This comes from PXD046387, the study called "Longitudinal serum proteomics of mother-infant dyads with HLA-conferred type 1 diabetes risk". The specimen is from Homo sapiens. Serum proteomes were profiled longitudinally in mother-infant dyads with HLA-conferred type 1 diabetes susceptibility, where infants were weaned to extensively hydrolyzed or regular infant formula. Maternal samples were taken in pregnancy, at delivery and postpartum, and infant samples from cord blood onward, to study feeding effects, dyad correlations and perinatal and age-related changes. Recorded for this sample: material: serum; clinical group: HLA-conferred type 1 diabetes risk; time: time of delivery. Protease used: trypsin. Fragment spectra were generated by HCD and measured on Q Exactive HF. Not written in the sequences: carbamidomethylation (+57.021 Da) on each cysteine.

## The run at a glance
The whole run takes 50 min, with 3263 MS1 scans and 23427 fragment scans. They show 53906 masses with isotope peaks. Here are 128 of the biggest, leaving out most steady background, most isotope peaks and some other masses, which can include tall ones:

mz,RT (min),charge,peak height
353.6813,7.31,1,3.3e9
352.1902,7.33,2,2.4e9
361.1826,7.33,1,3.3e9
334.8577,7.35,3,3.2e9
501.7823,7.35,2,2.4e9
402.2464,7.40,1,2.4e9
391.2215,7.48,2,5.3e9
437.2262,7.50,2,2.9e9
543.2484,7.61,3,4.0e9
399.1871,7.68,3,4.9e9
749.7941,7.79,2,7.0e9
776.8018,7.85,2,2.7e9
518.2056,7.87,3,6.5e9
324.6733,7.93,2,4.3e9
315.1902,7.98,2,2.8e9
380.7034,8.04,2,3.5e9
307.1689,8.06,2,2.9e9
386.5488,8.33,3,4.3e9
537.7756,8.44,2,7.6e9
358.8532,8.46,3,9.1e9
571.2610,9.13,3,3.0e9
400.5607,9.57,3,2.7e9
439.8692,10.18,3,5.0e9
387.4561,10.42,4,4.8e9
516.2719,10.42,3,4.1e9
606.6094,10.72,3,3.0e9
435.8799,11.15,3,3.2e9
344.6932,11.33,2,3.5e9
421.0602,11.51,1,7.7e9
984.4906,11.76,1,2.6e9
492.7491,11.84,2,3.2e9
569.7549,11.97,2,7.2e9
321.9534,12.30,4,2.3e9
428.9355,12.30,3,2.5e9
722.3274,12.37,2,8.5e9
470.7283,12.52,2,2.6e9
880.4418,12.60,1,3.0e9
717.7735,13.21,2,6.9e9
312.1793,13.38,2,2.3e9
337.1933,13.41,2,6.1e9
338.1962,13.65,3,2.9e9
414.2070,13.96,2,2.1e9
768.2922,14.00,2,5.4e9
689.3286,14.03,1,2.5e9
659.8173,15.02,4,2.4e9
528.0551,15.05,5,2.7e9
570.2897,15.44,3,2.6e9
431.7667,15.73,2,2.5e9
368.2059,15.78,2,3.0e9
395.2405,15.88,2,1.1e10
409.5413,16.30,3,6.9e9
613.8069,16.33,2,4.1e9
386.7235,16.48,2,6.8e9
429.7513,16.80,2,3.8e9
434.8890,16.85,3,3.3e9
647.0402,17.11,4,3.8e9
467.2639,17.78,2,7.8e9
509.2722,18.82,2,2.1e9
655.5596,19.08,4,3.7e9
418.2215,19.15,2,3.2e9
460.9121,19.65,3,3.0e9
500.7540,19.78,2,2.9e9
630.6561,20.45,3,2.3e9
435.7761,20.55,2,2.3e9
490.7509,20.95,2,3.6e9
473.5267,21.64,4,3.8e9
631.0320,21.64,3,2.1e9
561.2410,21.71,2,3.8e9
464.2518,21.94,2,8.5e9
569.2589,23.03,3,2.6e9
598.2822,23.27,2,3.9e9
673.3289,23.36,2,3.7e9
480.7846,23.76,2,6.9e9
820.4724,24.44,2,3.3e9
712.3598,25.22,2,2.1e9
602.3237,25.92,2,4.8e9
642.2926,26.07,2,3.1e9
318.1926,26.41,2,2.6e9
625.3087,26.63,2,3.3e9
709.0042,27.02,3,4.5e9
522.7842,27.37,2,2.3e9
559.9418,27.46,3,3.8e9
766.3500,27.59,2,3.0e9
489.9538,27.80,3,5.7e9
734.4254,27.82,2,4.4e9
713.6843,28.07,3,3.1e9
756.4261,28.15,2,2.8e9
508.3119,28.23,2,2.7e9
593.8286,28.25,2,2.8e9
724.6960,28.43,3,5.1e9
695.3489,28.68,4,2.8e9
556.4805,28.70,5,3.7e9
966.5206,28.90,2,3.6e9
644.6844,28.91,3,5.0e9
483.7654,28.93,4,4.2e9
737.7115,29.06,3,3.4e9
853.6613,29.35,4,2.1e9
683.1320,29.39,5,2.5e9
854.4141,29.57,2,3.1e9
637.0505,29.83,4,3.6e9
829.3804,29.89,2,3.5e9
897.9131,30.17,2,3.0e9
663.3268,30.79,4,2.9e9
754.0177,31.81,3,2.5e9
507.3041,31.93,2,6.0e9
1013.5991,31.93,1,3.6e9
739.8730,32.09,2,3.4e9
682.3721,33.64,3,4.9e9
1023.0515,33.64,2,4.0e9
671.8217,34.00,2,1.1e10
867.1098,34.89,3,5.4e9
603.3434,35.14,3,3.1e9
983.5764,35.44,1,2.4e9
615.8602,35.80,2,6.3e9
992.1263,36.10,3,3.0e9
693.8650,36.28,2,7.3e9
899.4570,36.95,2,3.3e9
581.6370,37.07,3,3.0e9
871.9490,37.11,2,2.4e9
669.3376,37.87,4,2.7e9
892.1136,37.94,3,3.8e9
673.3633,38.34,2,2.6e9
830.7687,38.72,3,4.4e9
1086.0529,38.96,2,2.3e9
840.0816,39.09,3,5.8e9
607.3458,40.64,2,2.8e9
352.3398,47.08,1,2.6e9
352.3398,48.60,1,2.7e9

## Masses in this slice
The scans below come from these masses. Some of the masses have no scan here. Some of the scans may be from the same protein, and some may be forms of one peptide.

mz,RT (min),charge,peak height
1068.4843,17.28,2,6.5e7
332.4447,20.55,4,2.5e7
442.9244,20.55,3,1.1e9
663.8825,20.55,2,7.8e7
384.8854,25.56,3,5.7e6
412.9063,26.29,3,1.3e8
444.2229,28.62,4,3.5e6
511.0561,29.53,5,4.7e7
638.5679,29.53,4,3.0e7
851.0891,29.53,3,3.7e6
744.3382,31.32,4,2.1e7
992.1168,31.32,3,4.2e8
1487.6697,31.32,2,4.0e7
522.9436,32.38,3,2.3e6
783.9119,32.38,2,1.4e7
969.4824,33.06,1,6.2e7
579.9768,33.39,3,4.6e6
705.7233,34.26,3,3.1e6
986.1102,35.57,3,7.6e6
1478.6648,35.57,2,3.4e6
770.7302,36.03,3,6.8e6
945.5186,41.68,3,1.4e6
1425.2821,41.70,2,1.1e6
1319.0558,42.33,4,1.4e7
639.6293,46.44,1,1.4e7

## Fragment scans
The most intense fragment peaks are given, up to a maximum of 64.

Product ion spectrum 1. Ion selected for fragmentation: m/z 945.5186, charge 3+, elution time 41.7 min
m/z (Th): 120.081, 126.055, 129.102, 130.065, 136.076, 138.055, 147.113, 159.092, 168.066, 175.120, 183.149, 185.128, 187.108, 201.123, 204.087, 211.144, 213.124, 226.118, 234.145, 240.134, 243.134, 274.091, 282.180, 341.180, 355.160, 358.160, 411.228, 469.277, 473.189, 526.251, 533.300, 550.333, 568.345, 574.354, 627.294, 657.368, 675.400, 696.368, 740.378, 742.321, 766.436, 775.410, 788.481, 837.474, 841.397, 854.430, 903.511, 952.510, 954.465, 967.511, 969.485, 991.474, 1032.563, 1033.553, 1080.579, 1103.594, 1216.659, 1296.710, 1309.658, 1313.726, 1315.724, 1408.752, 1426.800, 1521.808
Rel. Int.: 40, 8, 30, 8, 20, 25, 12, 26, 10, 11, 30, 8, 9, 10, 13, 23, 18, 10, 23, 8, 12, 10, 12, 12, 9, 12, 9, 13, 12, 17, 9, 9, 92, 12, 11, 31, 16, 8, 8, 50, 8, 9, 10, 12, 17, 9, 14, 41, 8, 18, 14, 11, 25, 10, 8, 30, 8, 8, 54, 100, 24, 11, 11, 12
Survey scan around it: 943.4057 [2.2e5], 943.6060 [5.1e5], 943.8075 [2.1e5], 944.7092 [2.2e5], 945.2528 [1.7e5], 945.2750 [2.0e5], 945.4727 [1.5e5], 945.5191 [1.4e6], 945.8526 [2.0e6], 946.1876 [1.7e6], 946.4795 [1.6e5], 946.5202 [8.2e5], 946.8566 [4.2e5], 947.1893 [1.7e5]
Best match: (fo)-LAQKVPTADLEDVLPLAEDITNILSK
Confidence: very likely, 85%
Source protein: Vitamin D-binding protein (GC, P02774)
Ion assignments: 129.102 (y1-H2O), 147.113 (y1), 183.149 (internal-LP-CO), 185.128 (a2), 201.123 (internal-LS), 211.144 (internal-LP), 213.124 (b2), 234.145 (y2), 243.134 (internal-LE), 282.180 (internal-PLA), 341.180 (b3), 358.160 (internal-DLE), 469.277 (b4), 473.189 (internal-DLED), 526.251 (internal-PLAED), 533.300 (b10 2+), 550.333 (b5-H2O), 568.345 (b5), 574.354 (y5), 627.294 (internal-PTADLE), 657.368 (y12 2+), 675.400 (y6), 696.368 (b13-NH3 2+), 766.436 (b7), 788.481 (y7), 837.474 (b8), 903.511 (y8), 952.510 (b9), 1032.563 (y9), 1080.579 (b20 2+), 1103.594 (y10), 1216.659 (y11), 1296.710 (y12-NH3), 1309.658 (b12), 1313.726 (y12), 1408.752 (b13), 1426.800 (y13), 1521.808 (b14)

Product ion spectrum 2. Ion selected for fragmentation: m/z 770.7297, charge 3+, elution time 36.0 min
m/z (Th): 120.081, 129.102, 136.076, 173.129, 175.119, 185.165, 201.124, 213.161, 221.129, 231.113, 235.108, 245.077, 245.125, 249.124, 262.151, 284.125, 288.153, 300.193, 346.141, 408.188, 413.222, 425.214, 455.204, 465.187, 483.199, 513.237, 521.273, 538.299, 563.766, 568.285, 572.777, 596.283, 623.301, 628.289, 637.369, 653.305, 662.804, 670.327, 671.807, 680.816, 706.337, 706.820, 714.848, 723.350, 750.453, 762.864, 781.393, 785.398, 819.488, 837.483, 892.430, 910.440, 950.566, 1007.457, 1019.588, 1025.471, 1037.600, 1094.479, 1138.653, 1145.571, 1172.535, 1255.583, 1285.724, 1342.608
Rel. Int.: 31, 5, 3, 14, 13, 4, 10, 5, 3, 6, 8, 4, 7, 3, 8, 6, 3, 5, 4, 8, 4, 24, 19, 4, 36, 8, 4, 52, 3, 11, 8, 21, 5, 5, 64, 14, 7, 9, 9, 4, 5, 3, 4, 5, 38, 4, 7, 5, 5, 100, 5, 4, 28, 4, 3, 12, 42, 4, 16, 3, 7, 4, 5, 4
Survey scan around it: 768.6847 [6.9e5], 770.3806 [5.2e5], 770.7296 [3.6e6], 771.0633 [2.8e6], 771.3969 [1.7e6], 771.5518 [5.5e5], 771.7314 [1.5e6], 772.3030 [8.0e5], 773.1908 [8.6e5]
Best match: (pyro)-EFSHLGKEDFTSLSLVLYSR
Confidence: likely, 70%
Source protein: Vitamin D-binding protein (GC, P02774), if the peptide is right
Ion assignments: 120.081 (imm F), 136.076 (imm Y), 173.129 (internal-SL-CO), 175.119 (y1), 185.165 (internal-LV-CO), 201.124 (internal-SL), 213.161 (internal-LV), 221.129 (internal-FT-CO), 231.113 (a2), 235.108 (internal-FS), 245.077 (internal-ED), 245.125 (y2-NH3), 249.124 (internal-FT), 262.151 (y2), 300.193 (internal-SLV), 346.141 (b3), 408.188 (y3-NH3), 425.214 (y3), 455.204 (a4), 465.187 (b4-H2O), 483.199 (b4), 513.237 (b9 2+), 521.273 (y4-NH3), 538.299 (y4), 568.285 (a5), 596.283 (b5), 628.289 (b11-H2O 2+), 637.369 (y5), 653.305 (b6), 671.807 (b12-H2O 2+), 680.816 (b12 2+), 750.453 (y6), 781.393 (b7), 837.483 (y7), 892.430 (b8-H2O), 910.440 (b8), 950.566 (y8), 1007.457 (b9-H2O), 1019.588 (y9-H2O), 1025.471 (b9), 1037.600 (y9), 1138.653 (y10), 1172.535 (b10), 1255.583 (b11-H2O), 1285.724 (y11), 1342.608 (b12-H2O)

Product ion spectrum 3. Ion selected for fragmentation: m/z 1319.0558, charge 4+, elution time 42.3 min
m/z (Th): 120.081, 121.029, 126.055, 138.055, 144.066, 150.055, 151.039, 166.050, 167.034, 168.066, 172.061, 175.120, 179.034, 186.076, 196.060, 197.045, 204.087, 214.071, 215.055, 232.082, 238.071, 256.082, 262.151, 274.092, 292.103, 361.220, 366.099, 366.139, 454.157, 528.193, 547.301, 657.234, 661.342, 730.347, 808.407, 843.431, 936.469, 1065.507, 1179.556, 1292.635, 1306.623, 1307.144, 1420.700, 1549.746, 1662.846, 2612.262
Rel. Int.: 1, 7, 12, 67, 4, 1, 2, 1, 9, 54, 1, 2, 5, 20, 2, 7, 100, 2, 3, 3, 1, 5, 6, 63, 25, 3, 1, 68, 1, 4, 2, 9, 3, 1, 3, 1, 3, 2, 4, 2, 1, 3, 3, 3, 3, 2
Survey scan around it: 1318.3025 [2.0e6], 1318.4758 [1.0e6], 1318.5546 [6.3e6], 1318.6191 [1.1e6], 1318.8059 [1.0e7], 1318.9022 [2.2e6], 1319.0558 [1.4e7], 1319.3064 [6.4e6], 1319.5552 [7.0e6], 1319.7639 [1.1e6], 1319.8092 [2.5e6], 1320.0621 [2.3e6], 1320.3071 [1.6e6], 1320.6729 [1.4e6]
Best match: not identified

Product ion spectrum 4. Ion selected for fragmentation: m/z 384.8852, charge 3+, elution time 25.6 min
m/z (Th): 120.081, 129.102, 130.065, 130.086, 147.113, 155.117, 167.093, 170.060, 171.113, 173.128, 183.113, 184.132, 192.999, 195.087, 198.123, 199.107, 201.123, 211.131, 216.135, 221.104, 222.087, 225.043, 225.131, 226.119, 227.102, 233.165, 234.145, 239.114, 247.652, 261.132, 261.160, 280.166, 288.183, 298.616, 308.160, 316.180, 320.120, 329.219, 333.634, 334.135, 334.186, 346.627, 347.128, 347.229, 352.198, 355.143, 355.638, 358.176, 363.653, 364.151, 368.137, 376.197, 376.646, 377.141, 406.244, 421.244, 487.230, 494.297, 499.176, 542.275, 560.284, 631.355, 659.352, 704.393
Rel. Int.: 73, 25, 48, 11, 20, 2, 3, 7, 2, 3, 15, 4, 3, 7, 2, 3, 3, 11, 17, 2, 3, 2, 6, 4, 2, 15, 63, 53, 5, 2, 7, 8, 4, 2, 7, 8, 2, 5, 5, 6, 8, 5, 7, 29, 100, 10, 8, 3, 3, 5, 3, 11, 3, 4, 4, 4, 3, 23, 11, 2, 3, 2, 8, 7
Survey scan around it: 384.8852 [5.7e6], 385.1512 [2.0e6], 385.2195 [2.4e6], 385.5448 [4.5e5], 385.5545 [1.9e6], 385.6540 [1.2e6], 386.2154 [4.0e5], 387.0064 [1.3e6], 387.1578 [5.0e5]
Best match: THLPE(-h2o)VFLSK
Confidence: very likely, 90%
Source protein: Vitamin D-binding protein (GC, P02774)
Ion assignments: 120.081 (imm F), 129.102 (y1-H2O), 130.086 (y1-NH3), 147.113 (y1), 173.128 (internal-LS-CO), 183.113 (internal-LS-H2O), 201.123 (internal-LS), 216.135 (y2-H2O), 221.104 (b2-H2O), 225.131 (b4 2+), 233.165 (internal-FL-CO), 234.145 (y2), 239.114 (b2), 247.652 (y4 2+), 261.160 (internal-FL), 288.183 (y5-H2O 2+), 308.160 (internal-PE(-h2o)V), 329.219 (y3-H2O), 334.186 (b3-H2O), 347.229 (y3), 352.198 (b3), 358.176 (internal-E(-h2o)VF), 421.244 (internal-LPE(-h2o)V), 494.297 (y4), 542.275 (b5-H2O), 560.284 (b5), 631.355 (a6), 659.352 (b6), 704.393 (y6)

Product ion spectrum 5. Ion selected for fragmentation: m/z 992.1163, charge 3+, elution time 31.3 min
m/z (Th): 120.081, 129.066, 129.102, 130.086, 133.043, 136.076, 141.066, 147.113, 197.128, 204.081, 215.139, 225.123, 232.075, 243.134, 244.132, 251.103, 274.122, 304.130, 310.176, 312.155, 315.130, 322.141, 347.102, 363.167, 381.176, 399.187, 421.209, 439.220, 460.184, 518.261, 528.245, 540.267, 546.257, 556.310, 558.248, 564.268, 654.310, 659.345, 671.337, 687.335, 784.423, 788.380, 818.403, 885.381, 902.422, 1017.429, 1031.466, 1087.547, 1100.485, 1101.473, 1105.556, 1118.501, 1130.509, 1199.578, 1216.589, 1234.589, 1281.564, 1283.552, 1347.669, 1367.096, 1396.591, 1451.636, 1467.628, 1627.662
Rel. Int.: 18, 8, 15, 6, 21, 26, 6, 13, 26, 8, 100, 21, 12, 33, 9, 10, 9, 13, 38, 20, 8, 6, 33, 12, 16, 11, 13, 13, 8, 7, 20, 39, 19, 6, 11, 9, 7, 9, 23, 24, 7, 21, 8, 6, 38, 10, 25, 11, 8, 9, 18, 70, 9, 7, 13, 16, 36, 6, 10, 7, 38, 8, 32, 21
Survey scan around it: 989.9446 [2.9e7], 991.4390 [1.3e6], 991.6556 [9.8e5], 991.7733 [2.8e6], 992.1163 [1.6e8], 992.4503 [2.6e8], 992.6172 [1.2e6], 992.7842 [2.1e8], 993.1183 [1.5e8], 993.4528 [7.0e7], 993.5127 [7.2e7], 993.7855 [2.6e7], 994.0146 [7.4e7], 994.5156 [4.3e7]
Best match: ELSSFIDKGQELCADYSENTFTEYK
Confidence: near certain, 99%
Source protein: Vitamin D-binding protein (GC, P02774)
Ion assignments: 120.081 (imm F), 129.102 (y1-H2O), 130.086 (y1-NH3), 133.043 (imm C(cam)), 136.076 (imm Y), 147.113 (y1), 204.081 (internal-CA-CO), 215.139 (a2), 225.123 (b2-H2O), 232.075 (internal-CA), 243.134 (b2), 244.132 (internal-DK), 251.103 (internal-YS), 274.122 (internal-LC), 304.130 (internal-SSF-H2O), 310.176 (y2), 312.155 (b3-H2O), 315.130 (internal-GQE), 322.141 (internal-SSF), 347.102 (internal-CAD), 363.167 (internal-NTF), 399.187 (b4-H2O), 421.209 (y3-H2O), 439.220 (y3), 460.184 (internal-LCAD), 540.267 (y4), 546.257 (b5-H2O), 564.268 (b5), 659.345 (b6-H2O), 687.335 (y5), 788.380 (y6), 902.422 (y7), 1031.466 (y8), 1087.547 (b10-H2O), 1100.485 (y9-H2O), 1101.473 (y9-NH3), 1105.556 (b10), 1118.501 (y9), 1216.589 (b11-H2O), 1234.589 (b11), 1281.564 (y10), 1347.669 (b12), 1396.591 (y11), 1467.628 (y12), 1627.662 (y13)

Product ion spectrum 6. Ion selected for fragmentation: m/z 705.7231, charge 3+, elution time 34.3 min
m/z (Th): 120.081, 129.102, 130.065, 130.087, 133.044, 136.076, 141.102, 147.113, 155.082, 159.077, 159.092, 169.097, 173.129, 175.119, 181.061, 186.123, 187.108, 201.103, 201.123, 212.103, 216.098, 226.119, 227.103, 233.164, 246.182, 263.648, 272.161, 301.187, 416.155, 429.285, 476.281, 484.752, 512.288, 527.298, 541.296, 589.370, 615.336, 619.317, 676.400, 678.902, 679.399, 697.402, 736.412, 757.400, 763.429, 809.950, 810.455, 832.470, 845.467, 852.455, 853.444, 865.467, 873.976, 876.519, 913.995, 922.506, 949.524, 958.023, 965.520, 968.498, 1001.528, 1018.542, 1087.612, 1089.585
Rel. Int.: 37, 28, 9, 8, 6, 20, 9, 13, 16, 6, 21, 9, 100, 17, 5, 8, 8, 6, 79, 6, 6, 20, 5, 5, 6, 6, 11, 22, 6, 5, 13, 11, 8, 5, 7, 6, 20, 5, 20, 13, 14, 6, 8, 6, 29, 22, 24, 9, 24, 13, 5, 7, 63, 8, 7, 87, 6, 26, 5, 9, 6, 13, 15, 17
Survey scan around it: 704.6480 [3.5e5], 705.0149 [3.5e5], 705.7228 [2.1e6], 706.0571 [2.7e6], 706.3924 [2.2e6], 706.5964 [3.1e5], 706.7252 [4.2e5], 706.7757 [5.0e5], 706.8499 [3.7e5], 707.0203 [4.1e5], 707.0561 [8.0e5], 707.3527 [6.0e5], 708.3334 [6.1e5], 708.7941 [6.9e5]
Best match: SIAPGAFDRLPNLSSLTLSR
Confidence: near certain, 99%
Source protein: Platelet glycoprotein V (GP5, P40197)
Ion assignments: 120.081 (imm F), 141.102 (internal-AP-CO), 155.082 (internal-PG), 169.097 (internal-AP), 173.129 (a2), 175.119 (y1), 201.123 (b2), 212.103 (internal-PN), 226.119 (internal-APG), 272.161 (b3), 476.281 (y4), 589.370 (y5), 615.336 (y17 3+), 676.400 (y6), 678.902 (y12 2+), 679.399 (y12 2+ isotope), 736.412 (y13 2+), 763.429 (y7), 809.950 (y14 2+), 810.455 (y14 2+ isotope), 845.467 (y15 2+), 865.467 (y16-NH3 2+), 873.976 (y16 2+), 876.519 (y8), 913.995 (y17-NH3 2+), 922.506 (y17 2+), 958.023 (y18 2+), 1087.612 (y10)

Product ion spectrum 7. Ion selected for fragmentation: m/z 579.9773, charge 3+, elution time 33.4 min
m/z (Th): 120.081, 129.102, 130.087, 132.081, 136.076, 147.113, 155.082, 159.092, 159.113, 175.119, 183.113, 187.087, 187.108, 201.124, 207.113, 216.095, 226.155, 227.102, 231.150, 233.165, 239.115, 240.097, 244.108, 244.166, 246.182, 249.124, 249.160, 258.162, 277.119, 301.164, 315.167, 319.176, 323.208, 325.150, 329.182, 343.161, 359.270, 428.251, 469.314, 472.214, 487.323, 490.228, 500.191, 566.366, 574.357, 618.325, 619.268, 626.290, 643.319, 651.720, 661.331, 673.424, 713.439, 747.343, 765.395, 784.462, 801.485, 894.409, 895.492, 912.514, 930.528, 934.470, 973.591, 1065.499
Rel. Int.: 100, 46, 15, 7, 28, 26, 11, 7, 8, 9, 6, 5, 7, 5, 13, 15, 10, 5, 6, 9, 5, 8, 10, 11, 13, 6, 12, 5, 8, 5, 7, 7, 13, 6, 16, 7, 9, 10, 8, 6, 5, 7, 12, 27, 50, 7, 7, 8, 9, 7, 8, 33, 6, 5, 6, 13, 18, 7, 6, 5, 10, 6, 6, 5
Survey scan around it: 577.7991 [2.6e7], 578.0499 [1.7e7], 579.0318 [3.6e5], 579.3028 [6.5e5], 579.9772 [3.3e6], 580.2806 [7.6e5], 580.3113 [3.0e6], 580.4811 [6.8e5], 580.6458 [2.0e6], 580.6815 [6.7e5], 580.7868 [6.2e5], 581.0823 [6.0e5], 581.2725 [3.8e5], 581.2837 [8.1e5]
Best match: (carb)-KFPSGTFEQVSQLVK
Confidence: likely, 80%
Close rivals: K(carb)FPSGTFEQVSQLVK (long shot, 5%)
These differ only in where the modification sits.
Source protein: Vitamin D-binding protein (GC, P02774)
Ion assignments for the first candidate: 120.081 (imm F), 129.102 (y1-H2O), 130.087 (y1-NH3), 147.113 (y1), 159.113 (internal-VS-CO), 187.108 (internal-VS), 244.166 (y4 2+), 246.182 (y2), 249.124 (internal-TF), 277.119 (internal-FE), 301.164 (b2-H2O), 315.167 (internal-QVS), 319.176 (b2), 329.182 (internal-SQL), 343.161 (internal-PSGT), 359.270 (y3), 428.251 (internal-VSQL), 469.314 (y4-H2O), 487.323 (y4), 490.228 (internal-PSGTF), 574.357 (y5), 643.319 (b6-H2O), 661.331 (b6), 673.424 (y6), 784.462 (y7-NH3), 801.485 (y7), 912.514 (y8-H2O), 930.528 (y8), 1065.499 (b9)

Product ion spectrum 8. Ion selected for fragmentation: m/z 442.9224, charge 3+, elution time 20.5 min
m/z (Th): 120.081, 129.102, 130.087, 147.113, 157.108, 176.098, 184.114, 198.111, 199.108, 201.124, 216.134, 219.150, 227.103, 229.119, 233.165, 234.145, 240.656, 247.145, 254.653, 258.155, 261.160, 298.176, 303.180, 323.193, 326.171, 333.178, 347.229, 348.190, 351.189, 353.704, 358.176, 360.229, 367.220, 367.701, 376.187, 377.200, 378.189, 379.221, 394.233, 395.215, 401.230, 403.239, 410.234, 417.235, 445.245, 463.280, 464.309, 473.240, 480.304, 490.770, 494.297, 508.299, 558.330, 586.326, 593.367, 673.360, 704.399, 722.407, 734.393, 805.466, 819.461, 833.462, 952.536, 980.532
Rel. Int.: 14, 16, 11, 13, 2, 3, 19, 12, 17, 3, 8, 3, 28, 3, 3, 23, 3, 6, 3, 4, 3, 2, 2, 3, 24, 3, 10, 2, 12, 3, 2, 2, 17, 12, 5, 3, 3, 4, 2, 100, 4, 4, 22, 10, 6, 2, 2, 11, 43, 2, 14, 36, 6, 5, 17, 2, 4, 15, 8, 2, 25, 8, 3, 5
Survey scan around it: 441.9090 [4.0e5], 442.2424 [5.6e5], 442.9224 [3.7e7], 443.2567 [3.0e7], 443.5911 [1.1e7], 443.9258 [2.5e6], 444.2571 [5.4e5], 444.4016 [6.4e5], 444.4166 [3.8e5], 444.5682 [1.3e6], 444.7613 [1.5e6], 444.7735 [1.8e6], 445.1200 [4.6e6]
Compared with scan 4, the neutral mass is about 174.11 Da heavier. Shared peaks include scan 4's y1, y2, y3 and y4. Shifted by that mass: scan 4's b5 to 734.393 (b6 here), b6 to 833.462 (b7 here).
Best match: RTHLPEVFLSK
Confidence: near certain, 99%
Source protein: Vitamin D-binding protein (GC, P02774)
Ion assignments: 120.081 (imm F), 129.102 (y1-H2O), 130.087 (y1-NH3), 147.113 (y1), 198.111 (b3 2+), 199.108 (internal-PE-CO), 201.124 (internal-LS), 216.134 (y2-H2O), 219.150 (internal-VF-CO), 227.103 (internal-PE), 229.119 (internal-EV), 233.165 (internal-FL-CO), 234.145 (y2), 247.145 (internal-VF), 254.653 (b4 2+), 258.155 (b2), 261.160 (internal-FL), 303.180 (b5 2+), 326.171 (internal-PEV), 347.229 (y3), 348.190 (internal-FLS), 358.176 (internal-EVF-H2O), 360.229 (internal-VFL), 367.220 (a3), 367.701 (b6 2+), 376.187 (internal-EVF), 378.189 (b3-NH3), 395.215 (b3), 401.230 (y7-H2O 2+), 410.234 (y7 2+), 417.235 (b7 2+), 473.240 (internal-PEVF), 480.304 (a4), 490.770 (b8 2+), 494.297 (y4), 508.299 (b4), 586.326 (internal-PEVFL), 593.367 (y5), 673.360 (internal-PEVFLS), 704.399 (y6-H2O), 722.407 (y6), 734.393 (b6), 805.466 (a7), 819.461 (y7), 833.462 (b7), 952.536 (a8), 980.532 (b8)

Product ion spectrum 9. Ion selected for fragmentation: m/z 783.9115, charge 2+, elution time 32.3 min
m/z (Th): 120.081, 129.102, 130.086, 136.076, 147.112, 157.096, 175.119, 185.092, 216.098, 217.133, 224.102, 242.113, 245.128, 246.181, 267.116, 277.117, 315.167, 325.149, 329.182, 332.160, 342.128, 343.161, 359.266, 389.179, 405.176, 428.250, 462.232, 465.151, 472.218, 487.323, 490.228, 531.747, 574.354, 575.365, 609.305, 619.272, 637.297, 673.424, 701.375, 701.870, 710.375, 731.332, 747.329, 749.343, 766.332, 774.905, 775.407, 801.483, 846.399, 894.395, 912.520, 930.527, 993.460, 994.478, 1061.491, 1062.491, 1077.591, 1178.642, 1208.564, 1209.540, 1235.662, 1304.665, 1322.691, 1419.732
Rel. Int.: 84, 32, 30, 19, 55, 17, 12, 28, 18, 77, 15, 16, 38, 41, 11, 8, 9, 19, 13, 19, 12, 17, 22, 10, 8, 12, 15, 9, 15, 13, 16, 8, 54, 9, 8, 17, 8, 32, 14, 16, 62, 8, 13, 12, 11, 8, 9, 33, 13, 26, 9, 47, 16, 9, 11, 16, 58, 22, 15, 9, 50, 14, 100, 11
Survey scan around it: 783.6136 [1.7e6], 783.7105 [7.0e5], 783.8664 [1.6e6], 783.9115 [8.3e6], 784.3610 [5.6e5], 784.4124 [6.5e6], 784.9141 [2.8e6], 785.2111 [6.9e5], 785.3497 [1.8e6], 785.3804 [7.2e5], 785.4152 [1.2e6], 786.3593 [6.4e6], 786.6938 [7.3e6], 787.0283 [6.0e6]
Best match: FPSGTFEQVSQLVK
Confidence: near certain, 99%
Source protein: Vitamin D-binding protein (GC, P02774)
Ion assignments: 120.081 (imm F), 129.102 (y1-H2O), 130.086 (y1-NH3), 147.112 (y1), 157.096 (internal-PS-CO), 185.092 (internal-PS), 216.098 (internal-SQ), 217.133 (a2), 224.102 (internal-PSG-H2O), 242.113 (internal-PSG), 245.128 (b2), 246.181 (y2), 277.117 (internal-FE), 315.167 (internal-QVS), 329.182 (internal-SQL), 332.160 (b3), 343.161 (internal-PSGT), 359.266 (y3), 389.179 (b4), 405.176 (internal-FEQ), 428.250 (internal-VSQL), 462.232 (a5), 472.218 (b5-H2O), 487.323 (y4), 490.228 (b5), 574.354 (y5), 609.305 (a6), 619.272 (internal-PSGTFE), 637.297 (b6), 673.424 (y6), 701.375 (y13-H2O 2+), 701.870 (y13-NH3 2+), 710.375 (y13 2+), 766.332 (b7), 774.905 (precursor-H2O 2+), 775.407 (precursor-H2O 2+ isotope), 801.483 (y7), 894.395 (b8), 912.520 (y8-H2O), 930.527 (y8), 993.460 (b9), 1062.491 (b10-H2O), 1077.591 (y9), 1178.642 (y10), 1208.564 (b11), 1235.662 (y11), 1322.691 (y12), 1419.732 (y13)

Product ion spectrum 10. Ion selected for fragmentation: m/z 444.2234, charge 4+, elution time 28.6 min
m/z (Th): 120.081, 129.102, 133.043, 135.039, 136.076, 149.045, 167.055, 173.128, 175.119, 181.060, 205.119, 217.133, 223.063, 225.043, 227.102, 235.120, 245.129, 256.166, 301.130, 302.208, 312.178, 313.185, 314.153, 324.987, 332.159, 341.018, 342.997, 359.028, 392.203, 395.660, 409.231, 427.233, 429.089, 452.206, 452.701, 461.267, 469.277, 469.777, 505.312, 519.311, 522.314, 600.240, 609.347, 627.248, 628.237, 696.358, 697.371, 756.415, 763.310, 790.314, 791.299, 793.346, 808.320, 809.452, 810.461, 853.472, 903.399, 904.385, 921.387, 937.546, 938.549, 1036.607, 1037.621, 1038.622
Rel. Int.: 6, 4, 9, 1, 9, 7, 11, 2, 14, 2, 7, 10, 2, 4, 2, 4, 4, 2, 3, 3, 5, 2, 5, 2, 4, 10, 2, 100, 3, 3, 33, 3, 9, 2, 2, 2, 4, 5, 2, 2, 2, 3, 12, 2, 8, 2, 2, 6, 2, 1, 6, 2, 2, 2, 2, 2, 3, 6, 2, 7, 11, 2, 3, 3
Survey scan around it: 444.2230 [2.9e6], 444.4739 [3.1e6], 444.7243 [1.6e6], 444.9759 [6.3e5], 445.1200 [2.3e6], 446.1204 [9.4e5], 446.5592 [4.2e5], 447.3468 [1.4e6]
Best match: QDTYHYLPFSLPHR
Confidence: near certain, 99%
Source protein: Clusterin (CLU, P10909)
Ion assignments: 120.081 (imm F), 136.076 (imm Y), 175.119 (y1), 205.119 (y3 2+), 312.178 (y2), 332.159 (internal-PFS), 392.203 (y3-NH3), 395.660 (b6-H2O 2+), 409.231 (y3), 427.233 (y7 2+), 452.206 (b7-H2O 2+), 522.314 (y4), 609.347 (y5), 627.248 (b5-H2O), 628.237 (b5-NH3), 756.415 (y6), 790.314 (b6-H2O), 791.299 (b6-NH3), 808.320 (b6), 853.472 (y7), 903.399 (b7-H2O), 904.385 (b7-NH3)

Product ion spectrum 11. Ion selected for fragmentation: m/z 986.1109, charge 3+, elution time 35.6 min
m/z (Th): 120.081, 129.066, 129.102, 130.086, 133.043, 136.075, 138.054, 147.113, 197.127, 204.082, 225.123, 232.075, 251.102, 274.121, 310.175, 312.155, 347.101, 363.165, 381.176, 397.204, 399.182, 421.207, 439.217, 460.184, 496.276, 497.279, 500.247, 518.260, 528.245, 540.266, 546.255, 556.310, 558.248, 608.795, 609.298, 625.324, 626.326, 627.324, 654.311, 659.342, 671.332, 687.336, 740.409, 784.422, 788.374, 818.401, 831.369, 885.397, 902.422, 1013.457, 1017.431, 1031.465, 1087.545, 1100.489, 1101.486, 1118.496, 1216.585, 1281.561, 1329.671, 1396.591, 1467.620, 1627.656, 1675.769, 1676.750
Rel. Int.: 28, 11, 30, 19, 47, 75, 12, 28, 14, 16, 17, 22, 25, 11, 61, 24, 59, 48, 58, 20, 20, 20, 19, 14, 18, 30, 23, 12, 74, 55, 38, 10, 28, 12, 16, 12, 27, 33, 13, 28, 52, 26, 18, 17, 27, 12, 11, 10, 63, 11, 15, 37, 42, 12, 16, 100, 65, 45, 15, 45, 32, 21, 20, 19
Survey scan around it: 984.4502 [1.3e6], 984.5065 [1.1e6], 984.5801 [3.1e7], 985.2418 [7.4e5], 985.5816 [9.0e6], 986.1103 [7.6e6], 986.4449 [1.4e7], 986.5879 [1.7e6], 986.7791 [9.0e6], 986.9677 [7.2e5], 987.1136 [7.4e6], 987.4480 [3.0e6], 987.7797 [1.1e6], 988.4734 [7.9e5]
Against scan 5, this peptide measures about 18.02 Da lighter. The peaks in common include that scan's y6, y7, y8, y9, y10, y11, y12 and y13. Moved by the same mass: scan 5's b2 to 225.123, b5 to 546.255, b10 to 1087.545, b11 to 1216.585, b12 to 1329.671.
Best match: (pyro)-ELSSFIDKGQELCADYSENTFTEYK
Confidence: likely, 70%
Source protein: Vitamin D-binding protein (GC, P02774), if the peptide is right
Ion assignments: 120.081 (imm F), 129.102 (y1-H2O), 130.086 (y1-NH3), 133.043 (imm C(cam)), 136.075 (imm Y), 147.113 (y1), 197.127 (a2), 225.123 (b2), 232.075 (internal-CA), 251.102 (internal-YS), 274.121 (internal-LC), 310.175 (y2), 312.155 (b3), 347.101 (internal-CAD), 363.165 (internal-NTF), 381.176 (b4-H2O), 399.182 (b4), 421.207 (y3-H2O), 439.217 (y3), 460.184 (internal-LCAD), 518.260 (a5), 528.245 (b5-H2O), 540.266 (y4), 546.255 (b5), 608.795 (b11 2+), 609.298 (b11 2+ isotope), 659.342 (b6), 687.336 (y5), 788.374 (y6), 885.397 (y7-NH3), 902.422 (y7), 1013.457 (y8-H2O), 1031.465 (y8), 1087.545 (b10), 1100.489 (y9-H2O), 1101.486 (y9-H2O isotope), 1118.496 (y9), 1216.585 (b11), 1281.561 (y10), 1329.671 (b12), 1396.591 (y11), 1467.620 (y12), 1627.656 (y13), 1675.769 (b15)

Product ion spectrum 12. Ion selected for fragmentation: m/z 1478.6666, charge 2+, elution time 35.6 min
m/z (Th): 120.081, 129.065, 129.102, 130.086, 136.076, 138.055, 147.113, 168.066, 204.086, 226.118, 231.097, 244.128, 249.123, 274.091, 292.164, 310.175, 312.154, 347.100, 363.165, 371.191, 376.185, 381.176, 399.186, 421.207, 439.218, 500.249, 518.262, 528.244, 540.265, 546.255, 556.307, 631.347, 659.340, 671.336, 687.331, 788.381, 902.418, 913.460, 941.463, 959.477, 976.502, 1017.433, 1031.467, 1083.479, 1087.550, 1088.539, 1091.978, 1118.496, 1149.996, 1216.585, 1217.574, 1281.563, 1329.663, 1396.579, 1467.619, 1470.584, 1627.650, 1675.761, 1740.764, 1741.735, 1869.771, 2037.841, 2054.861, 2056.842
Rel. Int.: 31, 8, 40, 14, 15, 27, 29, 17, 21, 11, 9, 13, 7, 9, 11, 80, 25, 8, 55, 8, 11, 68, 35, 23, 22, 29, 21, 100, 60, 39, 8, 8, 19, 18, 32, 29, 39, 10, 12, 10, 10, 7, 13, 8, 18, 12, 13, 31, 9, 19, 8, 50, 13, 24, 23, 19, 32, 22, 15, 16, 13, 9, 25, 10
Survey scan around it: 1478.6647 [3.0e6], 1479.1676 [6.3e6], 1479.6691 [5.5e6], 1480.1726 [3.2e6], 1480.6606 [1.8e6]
Against scan 5, this peptide measures about 18.01 Da lighter. Shared peaks include scan 5's y6, y7, y8, y9, y10, y11, y12 and y13. Shifted by that mass: scan 5's b5 to 546.255, b10 to 1087.550, b11 to 1216.585, b12 to 1329.663.
Best match: (pyro)-ELSSFIDKGQELCADYSENTFTEYK
Confidence: likely, 75%
Source protein: Vitamin D-binding protein (GC, P02774), if the peptide is right
Ion assignments: 120.081 (imm F), 129.102 (y1-H2O), 130.086 (y1-NH3), 136.076 (imm Y), 147.113 (y1), 231.097 (internal-TE), 244.128 (internal-DK), 249.123 (internal-TF), 292.164 (y2-H2O), 310.175 (y2), 312.154 (b3), 347.100 (internal-CAD), 363.165 (internal-NTF), 371.191 (a4), 376.185 (internal-FID), 381.176 (b4-H2O), 399.186 (b4), 421.207 (y3-H2O), 439.218 (y3), 518.262 (a5), 528.244 (b5-H2O), 540.265 (y4), 546.255 (b5), 631.347 (a6), 659.340 (b6), 687.331 (y5), 788.381 (y6), 902.418 (y7), 941.463 (b9-H2O), 959.477 (b9), 1031.467 (y8), 1083.479 (y18-NH3 2+), 1087.550 (b10), 1091.978 (y18 2+), 1118.496 (y9), 1216.585 (b11), 1281.563 (y10), 1329.663 (b12), 1396.579 (y11), 1467.619 (y12), 1627.650 (y13), 1675.761 (b15), 1869.771 (y15), 2037.841 (b18-NH3)

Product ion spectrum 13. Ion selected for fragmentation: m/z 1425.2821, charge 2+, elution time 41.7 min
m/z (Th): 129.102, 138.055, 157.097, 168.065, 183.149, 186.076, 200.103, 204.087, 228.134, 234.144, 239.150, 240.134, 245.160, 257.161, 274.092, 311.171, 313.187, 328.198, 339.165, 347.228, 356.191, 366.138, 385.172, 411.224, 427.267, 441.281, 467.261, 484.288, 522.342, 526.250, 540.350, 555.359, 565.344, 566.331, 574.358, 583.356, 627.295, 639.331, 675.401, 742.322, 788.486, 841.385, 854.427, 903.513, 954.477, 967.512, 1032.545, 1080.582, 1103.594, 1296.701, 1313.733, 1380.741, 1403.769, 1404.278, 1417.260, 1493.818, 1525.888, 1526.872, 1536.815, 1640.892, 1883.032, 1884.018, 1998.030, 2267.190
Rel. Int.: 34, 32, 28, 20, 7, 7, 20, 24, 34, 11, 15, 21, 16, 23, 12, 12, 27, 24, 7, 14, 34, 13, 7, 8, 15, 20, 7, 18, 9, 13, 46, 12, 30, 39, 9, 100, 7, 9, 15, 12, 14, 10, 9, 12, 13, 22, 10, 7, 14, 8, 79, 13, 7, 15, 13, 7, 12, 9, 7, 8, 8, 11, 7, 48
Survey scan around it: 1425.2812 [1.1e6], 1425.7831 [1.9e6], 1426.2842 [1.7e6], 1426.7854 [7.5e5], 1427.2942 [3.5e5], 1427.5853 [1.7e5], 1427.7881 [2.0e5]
Relative to scan 1, the neutral mass is about 15.02 Da heavier. Recurring here: that scan's y2, y5, y6, y7, y8, y9, y10 and y12. Shifted by that mass: that scan's b2 to 228.134, b3 to 356.191, b4 to 484.288, b5 to 583.356, b9 to 967.512.
Best match: (carb)-LAQKVPTADLEDVLPLAEDITNILSK
Confidence: very likely, 90%
Source protein: Vitamin D-binding protein (GC, P02774)
Ion assignments: 129.102 (a1), 157.097 (b1), 200.103 (internal-AQ), 228.134 (b2), 234.144 (y2), 257.161 (internal-QK), 328.198 (a3), 339.165 (b3-NH3), 347.228 (y3), 356.191 (b3), 385.172 (internal-PTAD), 411.224 (internal-PLAE), 427.267 (internal-AQKV), 467.261 (b4-NH3), 484.288 (b4), 526.250 (internal-PLAED), 555.359 (a5), 565.344 (b5-H2O), 566.331 (b5-NH3), 574.358 (y5), 583.356 (b5), 627.295 (internal-PTADLE), 639.331 (internal-PLAEDI), 675.401 (y6), 788.486 (y7), 903.513 (y8), 967.512 (b9), 1032.545 (y9), 1103.594 (y10), 1296.701 (y12-NH3), 1313.733 (y12), 1525.888 (y14), 1536.815 (b14), 1640.892 (y15), 1883.032 (y17), 1998.030 (y18), 2267.190 (y21)

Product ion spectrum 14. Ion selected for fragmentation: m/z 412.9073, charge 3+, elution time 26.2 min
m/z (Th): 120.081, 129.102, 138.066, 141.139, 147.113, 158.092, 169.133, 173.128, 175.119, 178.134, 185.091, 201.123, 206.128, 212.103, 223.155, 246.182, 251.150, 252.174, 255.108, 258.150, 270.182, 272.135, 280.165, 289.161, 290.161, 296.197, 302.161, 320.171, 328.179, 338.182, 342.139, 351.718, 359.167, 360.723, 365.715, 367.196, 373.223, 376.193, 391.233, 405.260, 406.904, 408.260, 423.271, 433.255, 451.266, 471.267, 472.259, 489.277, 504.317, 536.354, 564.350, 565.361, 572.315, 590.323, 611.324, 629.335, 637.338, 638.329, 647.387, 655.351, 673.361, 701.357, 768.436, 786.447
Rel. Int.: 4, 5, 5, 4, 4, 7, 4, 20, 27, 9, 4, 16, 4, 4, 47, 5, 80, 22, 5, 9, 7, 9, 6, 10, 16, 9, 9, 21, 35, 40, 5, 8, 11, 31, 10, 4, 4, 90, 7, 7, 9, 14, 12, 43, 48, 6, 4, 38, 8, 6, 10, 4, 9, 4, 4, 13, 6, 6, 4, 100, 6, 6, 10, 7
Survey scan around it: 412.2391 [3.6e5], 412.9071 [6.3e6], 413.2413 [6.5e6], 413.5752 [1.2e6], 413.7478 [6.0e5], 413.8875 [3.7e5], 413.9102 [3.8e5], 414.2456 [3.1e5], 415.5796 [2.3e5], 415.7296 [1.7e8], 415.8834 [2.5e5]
Best match: HLSLLTT(-h2o)LSNR
Confidence: toss-up, 55%
Close rivals: HLSLLT(-h2o)TLSNR (long shot, 35%)
These differ only in where the modification sits.
Source protein: Vitamin D-binding protein (GC, P02774)
Ion assignments for the first candidate: 158.092 (y1-NH3), 173.128 (internal-LS-CO), 175.119 (y1), 185.091 (internal-TT(-h2o)), 201.123 (internal-LS), 223.155 (a2), 251.150 (b2), 272.135 (y2-NH3), 289.161 (y2), 320.171 (b3-H2O), 328.179 (y6-H2O 2+), 338.182 (b3), 359.167 (y3-NH3), 365.715 (b7-H2O 2+), 376.193 (y3), 406.904 (precursor-H2O 3+), 423.271 (a4), 433.255 (b4-H2O), 451.266 (b4), 471.267 (y4-H2O), 489.277 (y4), 536.354 (a5), 564.350 (b5), 572.315 (y5), 647.387 (b6-H2O), 655.351 (y6-H2O), 673.361 (y6), 768.436 (y7-H2O), 786.447 (y7)

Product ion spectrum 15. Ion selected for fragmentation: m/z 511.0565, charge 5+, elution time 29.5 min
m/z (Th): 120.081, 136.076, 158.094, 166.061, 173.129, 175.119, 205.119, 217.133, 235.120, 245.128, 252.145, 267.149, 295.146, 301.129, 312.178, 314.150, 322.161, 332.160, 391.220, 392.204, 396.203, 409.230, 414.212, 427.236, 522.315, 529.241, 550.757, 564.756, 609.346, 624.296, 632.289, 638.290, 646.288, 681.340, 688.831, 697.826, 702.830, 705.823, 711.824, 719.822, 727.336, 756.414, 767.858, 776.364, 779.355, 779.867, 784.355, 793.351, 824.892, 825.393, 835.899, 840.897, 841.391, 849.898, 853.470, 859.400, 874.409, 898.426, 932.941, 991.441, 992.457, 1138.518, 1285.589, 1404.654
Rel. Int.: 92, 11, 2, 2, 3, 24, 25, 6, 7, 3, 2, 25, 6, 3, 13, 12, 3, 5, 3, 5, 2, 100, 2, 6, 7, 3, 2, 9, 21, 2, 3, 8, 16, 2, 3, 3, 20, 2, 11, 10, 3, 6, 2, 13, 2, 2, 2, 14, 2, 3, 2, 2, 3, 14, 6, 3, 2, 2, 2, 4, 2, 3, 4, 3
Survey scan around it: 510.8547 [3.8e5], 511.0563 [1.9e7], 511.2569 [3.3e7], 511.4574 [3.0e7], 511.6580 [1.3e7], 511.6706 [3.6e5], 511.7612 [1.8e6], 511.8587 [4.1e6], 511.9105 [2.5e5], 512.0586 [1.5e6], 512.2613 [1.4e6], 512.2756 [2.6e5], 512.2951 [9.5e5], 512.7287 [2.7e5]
Against scan 10, this peptide measures about 777.38 Da heavier. Shared peaks include scan 10's y2, y3, y3 2+, y4, y5, y6, y7 and y7 2+.
Best match: FFTREPQDTYHYLPFSLPHR
Confidence: near certain, 99%
Source protein: Clusterin (CLU, P10909)
Ion assignments: 120.081 (imm F), 136.076 (imm Y), 158.094 (y1-NH3), 175.119 (y1), 205.119 (y3 2+), 217.133 (internal-PF-CO), 235.120 (internal-PH), 245.128 (internal-PF), 267.149 (a2), 295.146 (b2), 301.129 (internal-YH), 312.178 (y2), 314.150 (internal-PFS-H2O), 332.160 (internal-PFS), 391.220 (y3-H2O), 392.204 (y3-NH3), 409.230 (y3), 414.212 (internal-HYL), 427.236 (y7 2+), 522.315 (y4), 529.241 (b12 3+), 609.346 (y5), 681.340 (b5), 702.830 (b11-H2O 2+), 711.824 (b11 2+), 756.414 (y6), 784.355 (b12-H2O 2+), 793.351 (b12 2+), 840.897 (b13-H2O 2+), 841.391 (b13-NH3 2+), 849.898 (b13 2+), 853.470 (y7), 898.426 (b14 2+), 1285.589 (b10)

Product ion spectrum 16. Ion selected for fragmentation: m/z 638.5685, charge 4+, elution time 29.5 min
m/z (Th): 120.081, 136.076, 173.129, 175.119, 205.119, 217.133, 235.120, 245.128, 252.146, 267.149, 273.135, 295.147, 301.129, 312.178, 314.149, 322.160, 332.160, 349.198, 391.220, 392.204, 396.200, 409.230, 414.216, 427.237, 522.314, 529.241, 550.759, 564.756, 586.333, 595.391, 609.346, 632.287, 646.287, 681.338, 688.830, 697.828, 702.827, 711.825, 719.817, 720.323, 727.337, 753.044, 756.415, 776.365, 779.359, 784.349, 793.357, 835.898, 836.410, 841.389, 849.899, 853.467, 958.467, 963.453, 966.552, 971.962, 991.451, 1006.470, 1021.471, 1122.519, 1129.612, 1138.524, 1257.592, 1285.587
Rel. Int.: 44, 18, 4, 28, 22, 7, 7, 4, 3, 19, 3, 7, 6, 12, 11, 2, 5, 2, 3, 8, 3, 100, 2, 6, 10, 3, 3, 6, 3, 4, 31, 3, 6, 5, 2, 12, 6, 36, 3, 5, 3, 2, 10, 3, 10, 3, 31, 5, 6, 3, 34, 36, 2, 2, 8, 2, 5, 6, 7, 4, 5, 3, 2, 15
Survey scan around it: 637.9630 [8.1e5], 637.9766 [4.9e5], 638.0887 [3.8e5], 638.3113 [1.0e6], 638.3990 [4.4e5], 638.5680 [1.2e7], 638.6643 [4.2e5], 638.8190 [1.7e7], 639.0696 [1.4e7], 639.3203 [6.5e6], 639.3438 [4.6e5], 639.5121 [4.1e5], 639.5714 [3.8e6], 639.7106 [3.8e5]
The same neutral mass as scan 15, at another charge and at about the same time. The peaks in common include that scan's y2, y3, y3 2+, y4, y5, y6, y7 and y7 2+.
Best match: FFTREPQDTYHYLPFSLPHR
Confidence: near certain, 99%
Source protein: Clusterin (CLU, P10909)
Ion assignments: 120.081 (imm F), 136.076 (imm Y), 175.119 (y1), 205.119 (y3 2+), 217.133 (internal-PF-CO), 235.120 (internal-PH), 245.128 (internal-PF), 267.149 (a2), 273.135 (internal-YH-CO), 295.147 (b2), 301.129 (internal-YH), 312.178 (y2), 314.149 (internal-PFS-H2O), 332.160 (internal-PFS), 391.220 (y3-H2O), 392.204 (y3-NH3), 409.230 (y3), 414.216 (internal-HYL), 427.237 (y7 2+), 522.314 (y4), 529.241 (b12 3+), 609.346 (y5), 681.338 (b5), 702.827 (b11-H2O 2+), 711.825 (b11 2+), 753.044 (y18 3+), 756.415 (y6), 784.349 (b12-H2O 2+), 793.357 (b12 2+), 841.389 (b13-NH3 2+), 849.899 (b13 2+), 853.467 (y7), 963.453 (b15-NH3 2+), 966.552 (y8), 971.962 (b15 2+), 1006.470 (b16-H2O 2+), 1021.471 (b8), 1122.519 (b9), 1129.612 (y9), 1257.592 (a10), 1285.587 (b10)

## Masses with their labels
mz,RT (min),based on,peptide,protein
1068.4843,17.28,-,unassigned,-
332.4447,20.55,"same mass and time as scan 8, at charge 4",RTHLPEVFLSK,GC
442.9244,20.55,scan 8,RTHLPEVFLSK,GC
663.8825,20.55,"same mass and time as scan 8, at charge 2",RTHLPEVFLSK,GC
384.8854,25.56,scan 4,THLPE(-h2o)VFLSK,GC
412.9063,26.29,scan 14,HLSLLTT(-h2o)LSNR (site uncertain),GC
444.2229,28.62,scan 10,QDTYHYLPFSLPHR,CLU
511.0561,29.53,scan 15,FFTREPQDTYHYLPFSLPHR,CLU
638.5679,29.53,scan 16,FFTREPQDTYHYLPFSLPHR,CLU
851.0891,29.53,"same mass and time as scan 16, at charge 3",FFTREPQDTYHYLPFSLPHR,CLU
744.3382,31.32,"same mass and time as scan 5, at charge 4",ELSSFIDKGQELCADYSENTFTEYK,GC
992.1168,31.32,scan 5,ELSSFIDKGQELCADYSENTFTEYK,GC
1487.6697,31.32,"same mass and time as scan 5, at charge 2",ELSSFIDKGQELCADYSENTFTEYK,GC
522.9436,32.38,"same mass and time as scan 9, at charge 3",FPSGTFEQVSQLVK,GC
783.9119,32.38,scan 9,FPSGTFEQVSQLVK,GC
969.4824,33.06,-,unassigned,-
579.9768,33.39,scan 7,(carb)-KFPSGTFEQVSQLVK (site uncertain),GC
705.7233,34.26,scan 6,SIAPGAFDRLPNLSSLTLSR,GP5
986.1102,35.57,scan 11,(pyro)-ELSSFIDKGQELCADYSENTFTEYK (uncertain),"GC, if the peptide is right"
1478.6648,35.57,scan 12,(pyro)-ELSSFIDKGQELCADYSENTFTEYK (uncertain),"GC, if the peptide is right"
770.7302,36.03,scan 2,(pyro)-EFSHLGKEDFTSLSLVLYSR (uncertain),"GC, if the peptide is right"
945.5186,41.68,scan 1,(fo)-LAQKVPTADLEDVLPLAEDITNILSK,GC
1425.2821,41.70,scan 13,(carb)-LAQKVPTADLEDVLPLAEDITNILSK,GC
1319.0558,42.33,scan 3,unassigned,-
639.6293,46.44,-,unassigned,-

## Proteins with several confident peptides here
- Scans 1, 4, 5, 7, 8, 9, 13 and 14: 7 peptides of Vitamin D-binding protein (GC, P02774). These scans cover residues 51-65, 208-218, 239-264, 353-363 and 395-419 of its 474 residues. Scans 2, 11 and 12 may belong here too.
- Scans 10, 15 and 16: 2 peptides of Clusterin (CLU, P10909). These scans cover residues 195-214 of its 449 residues.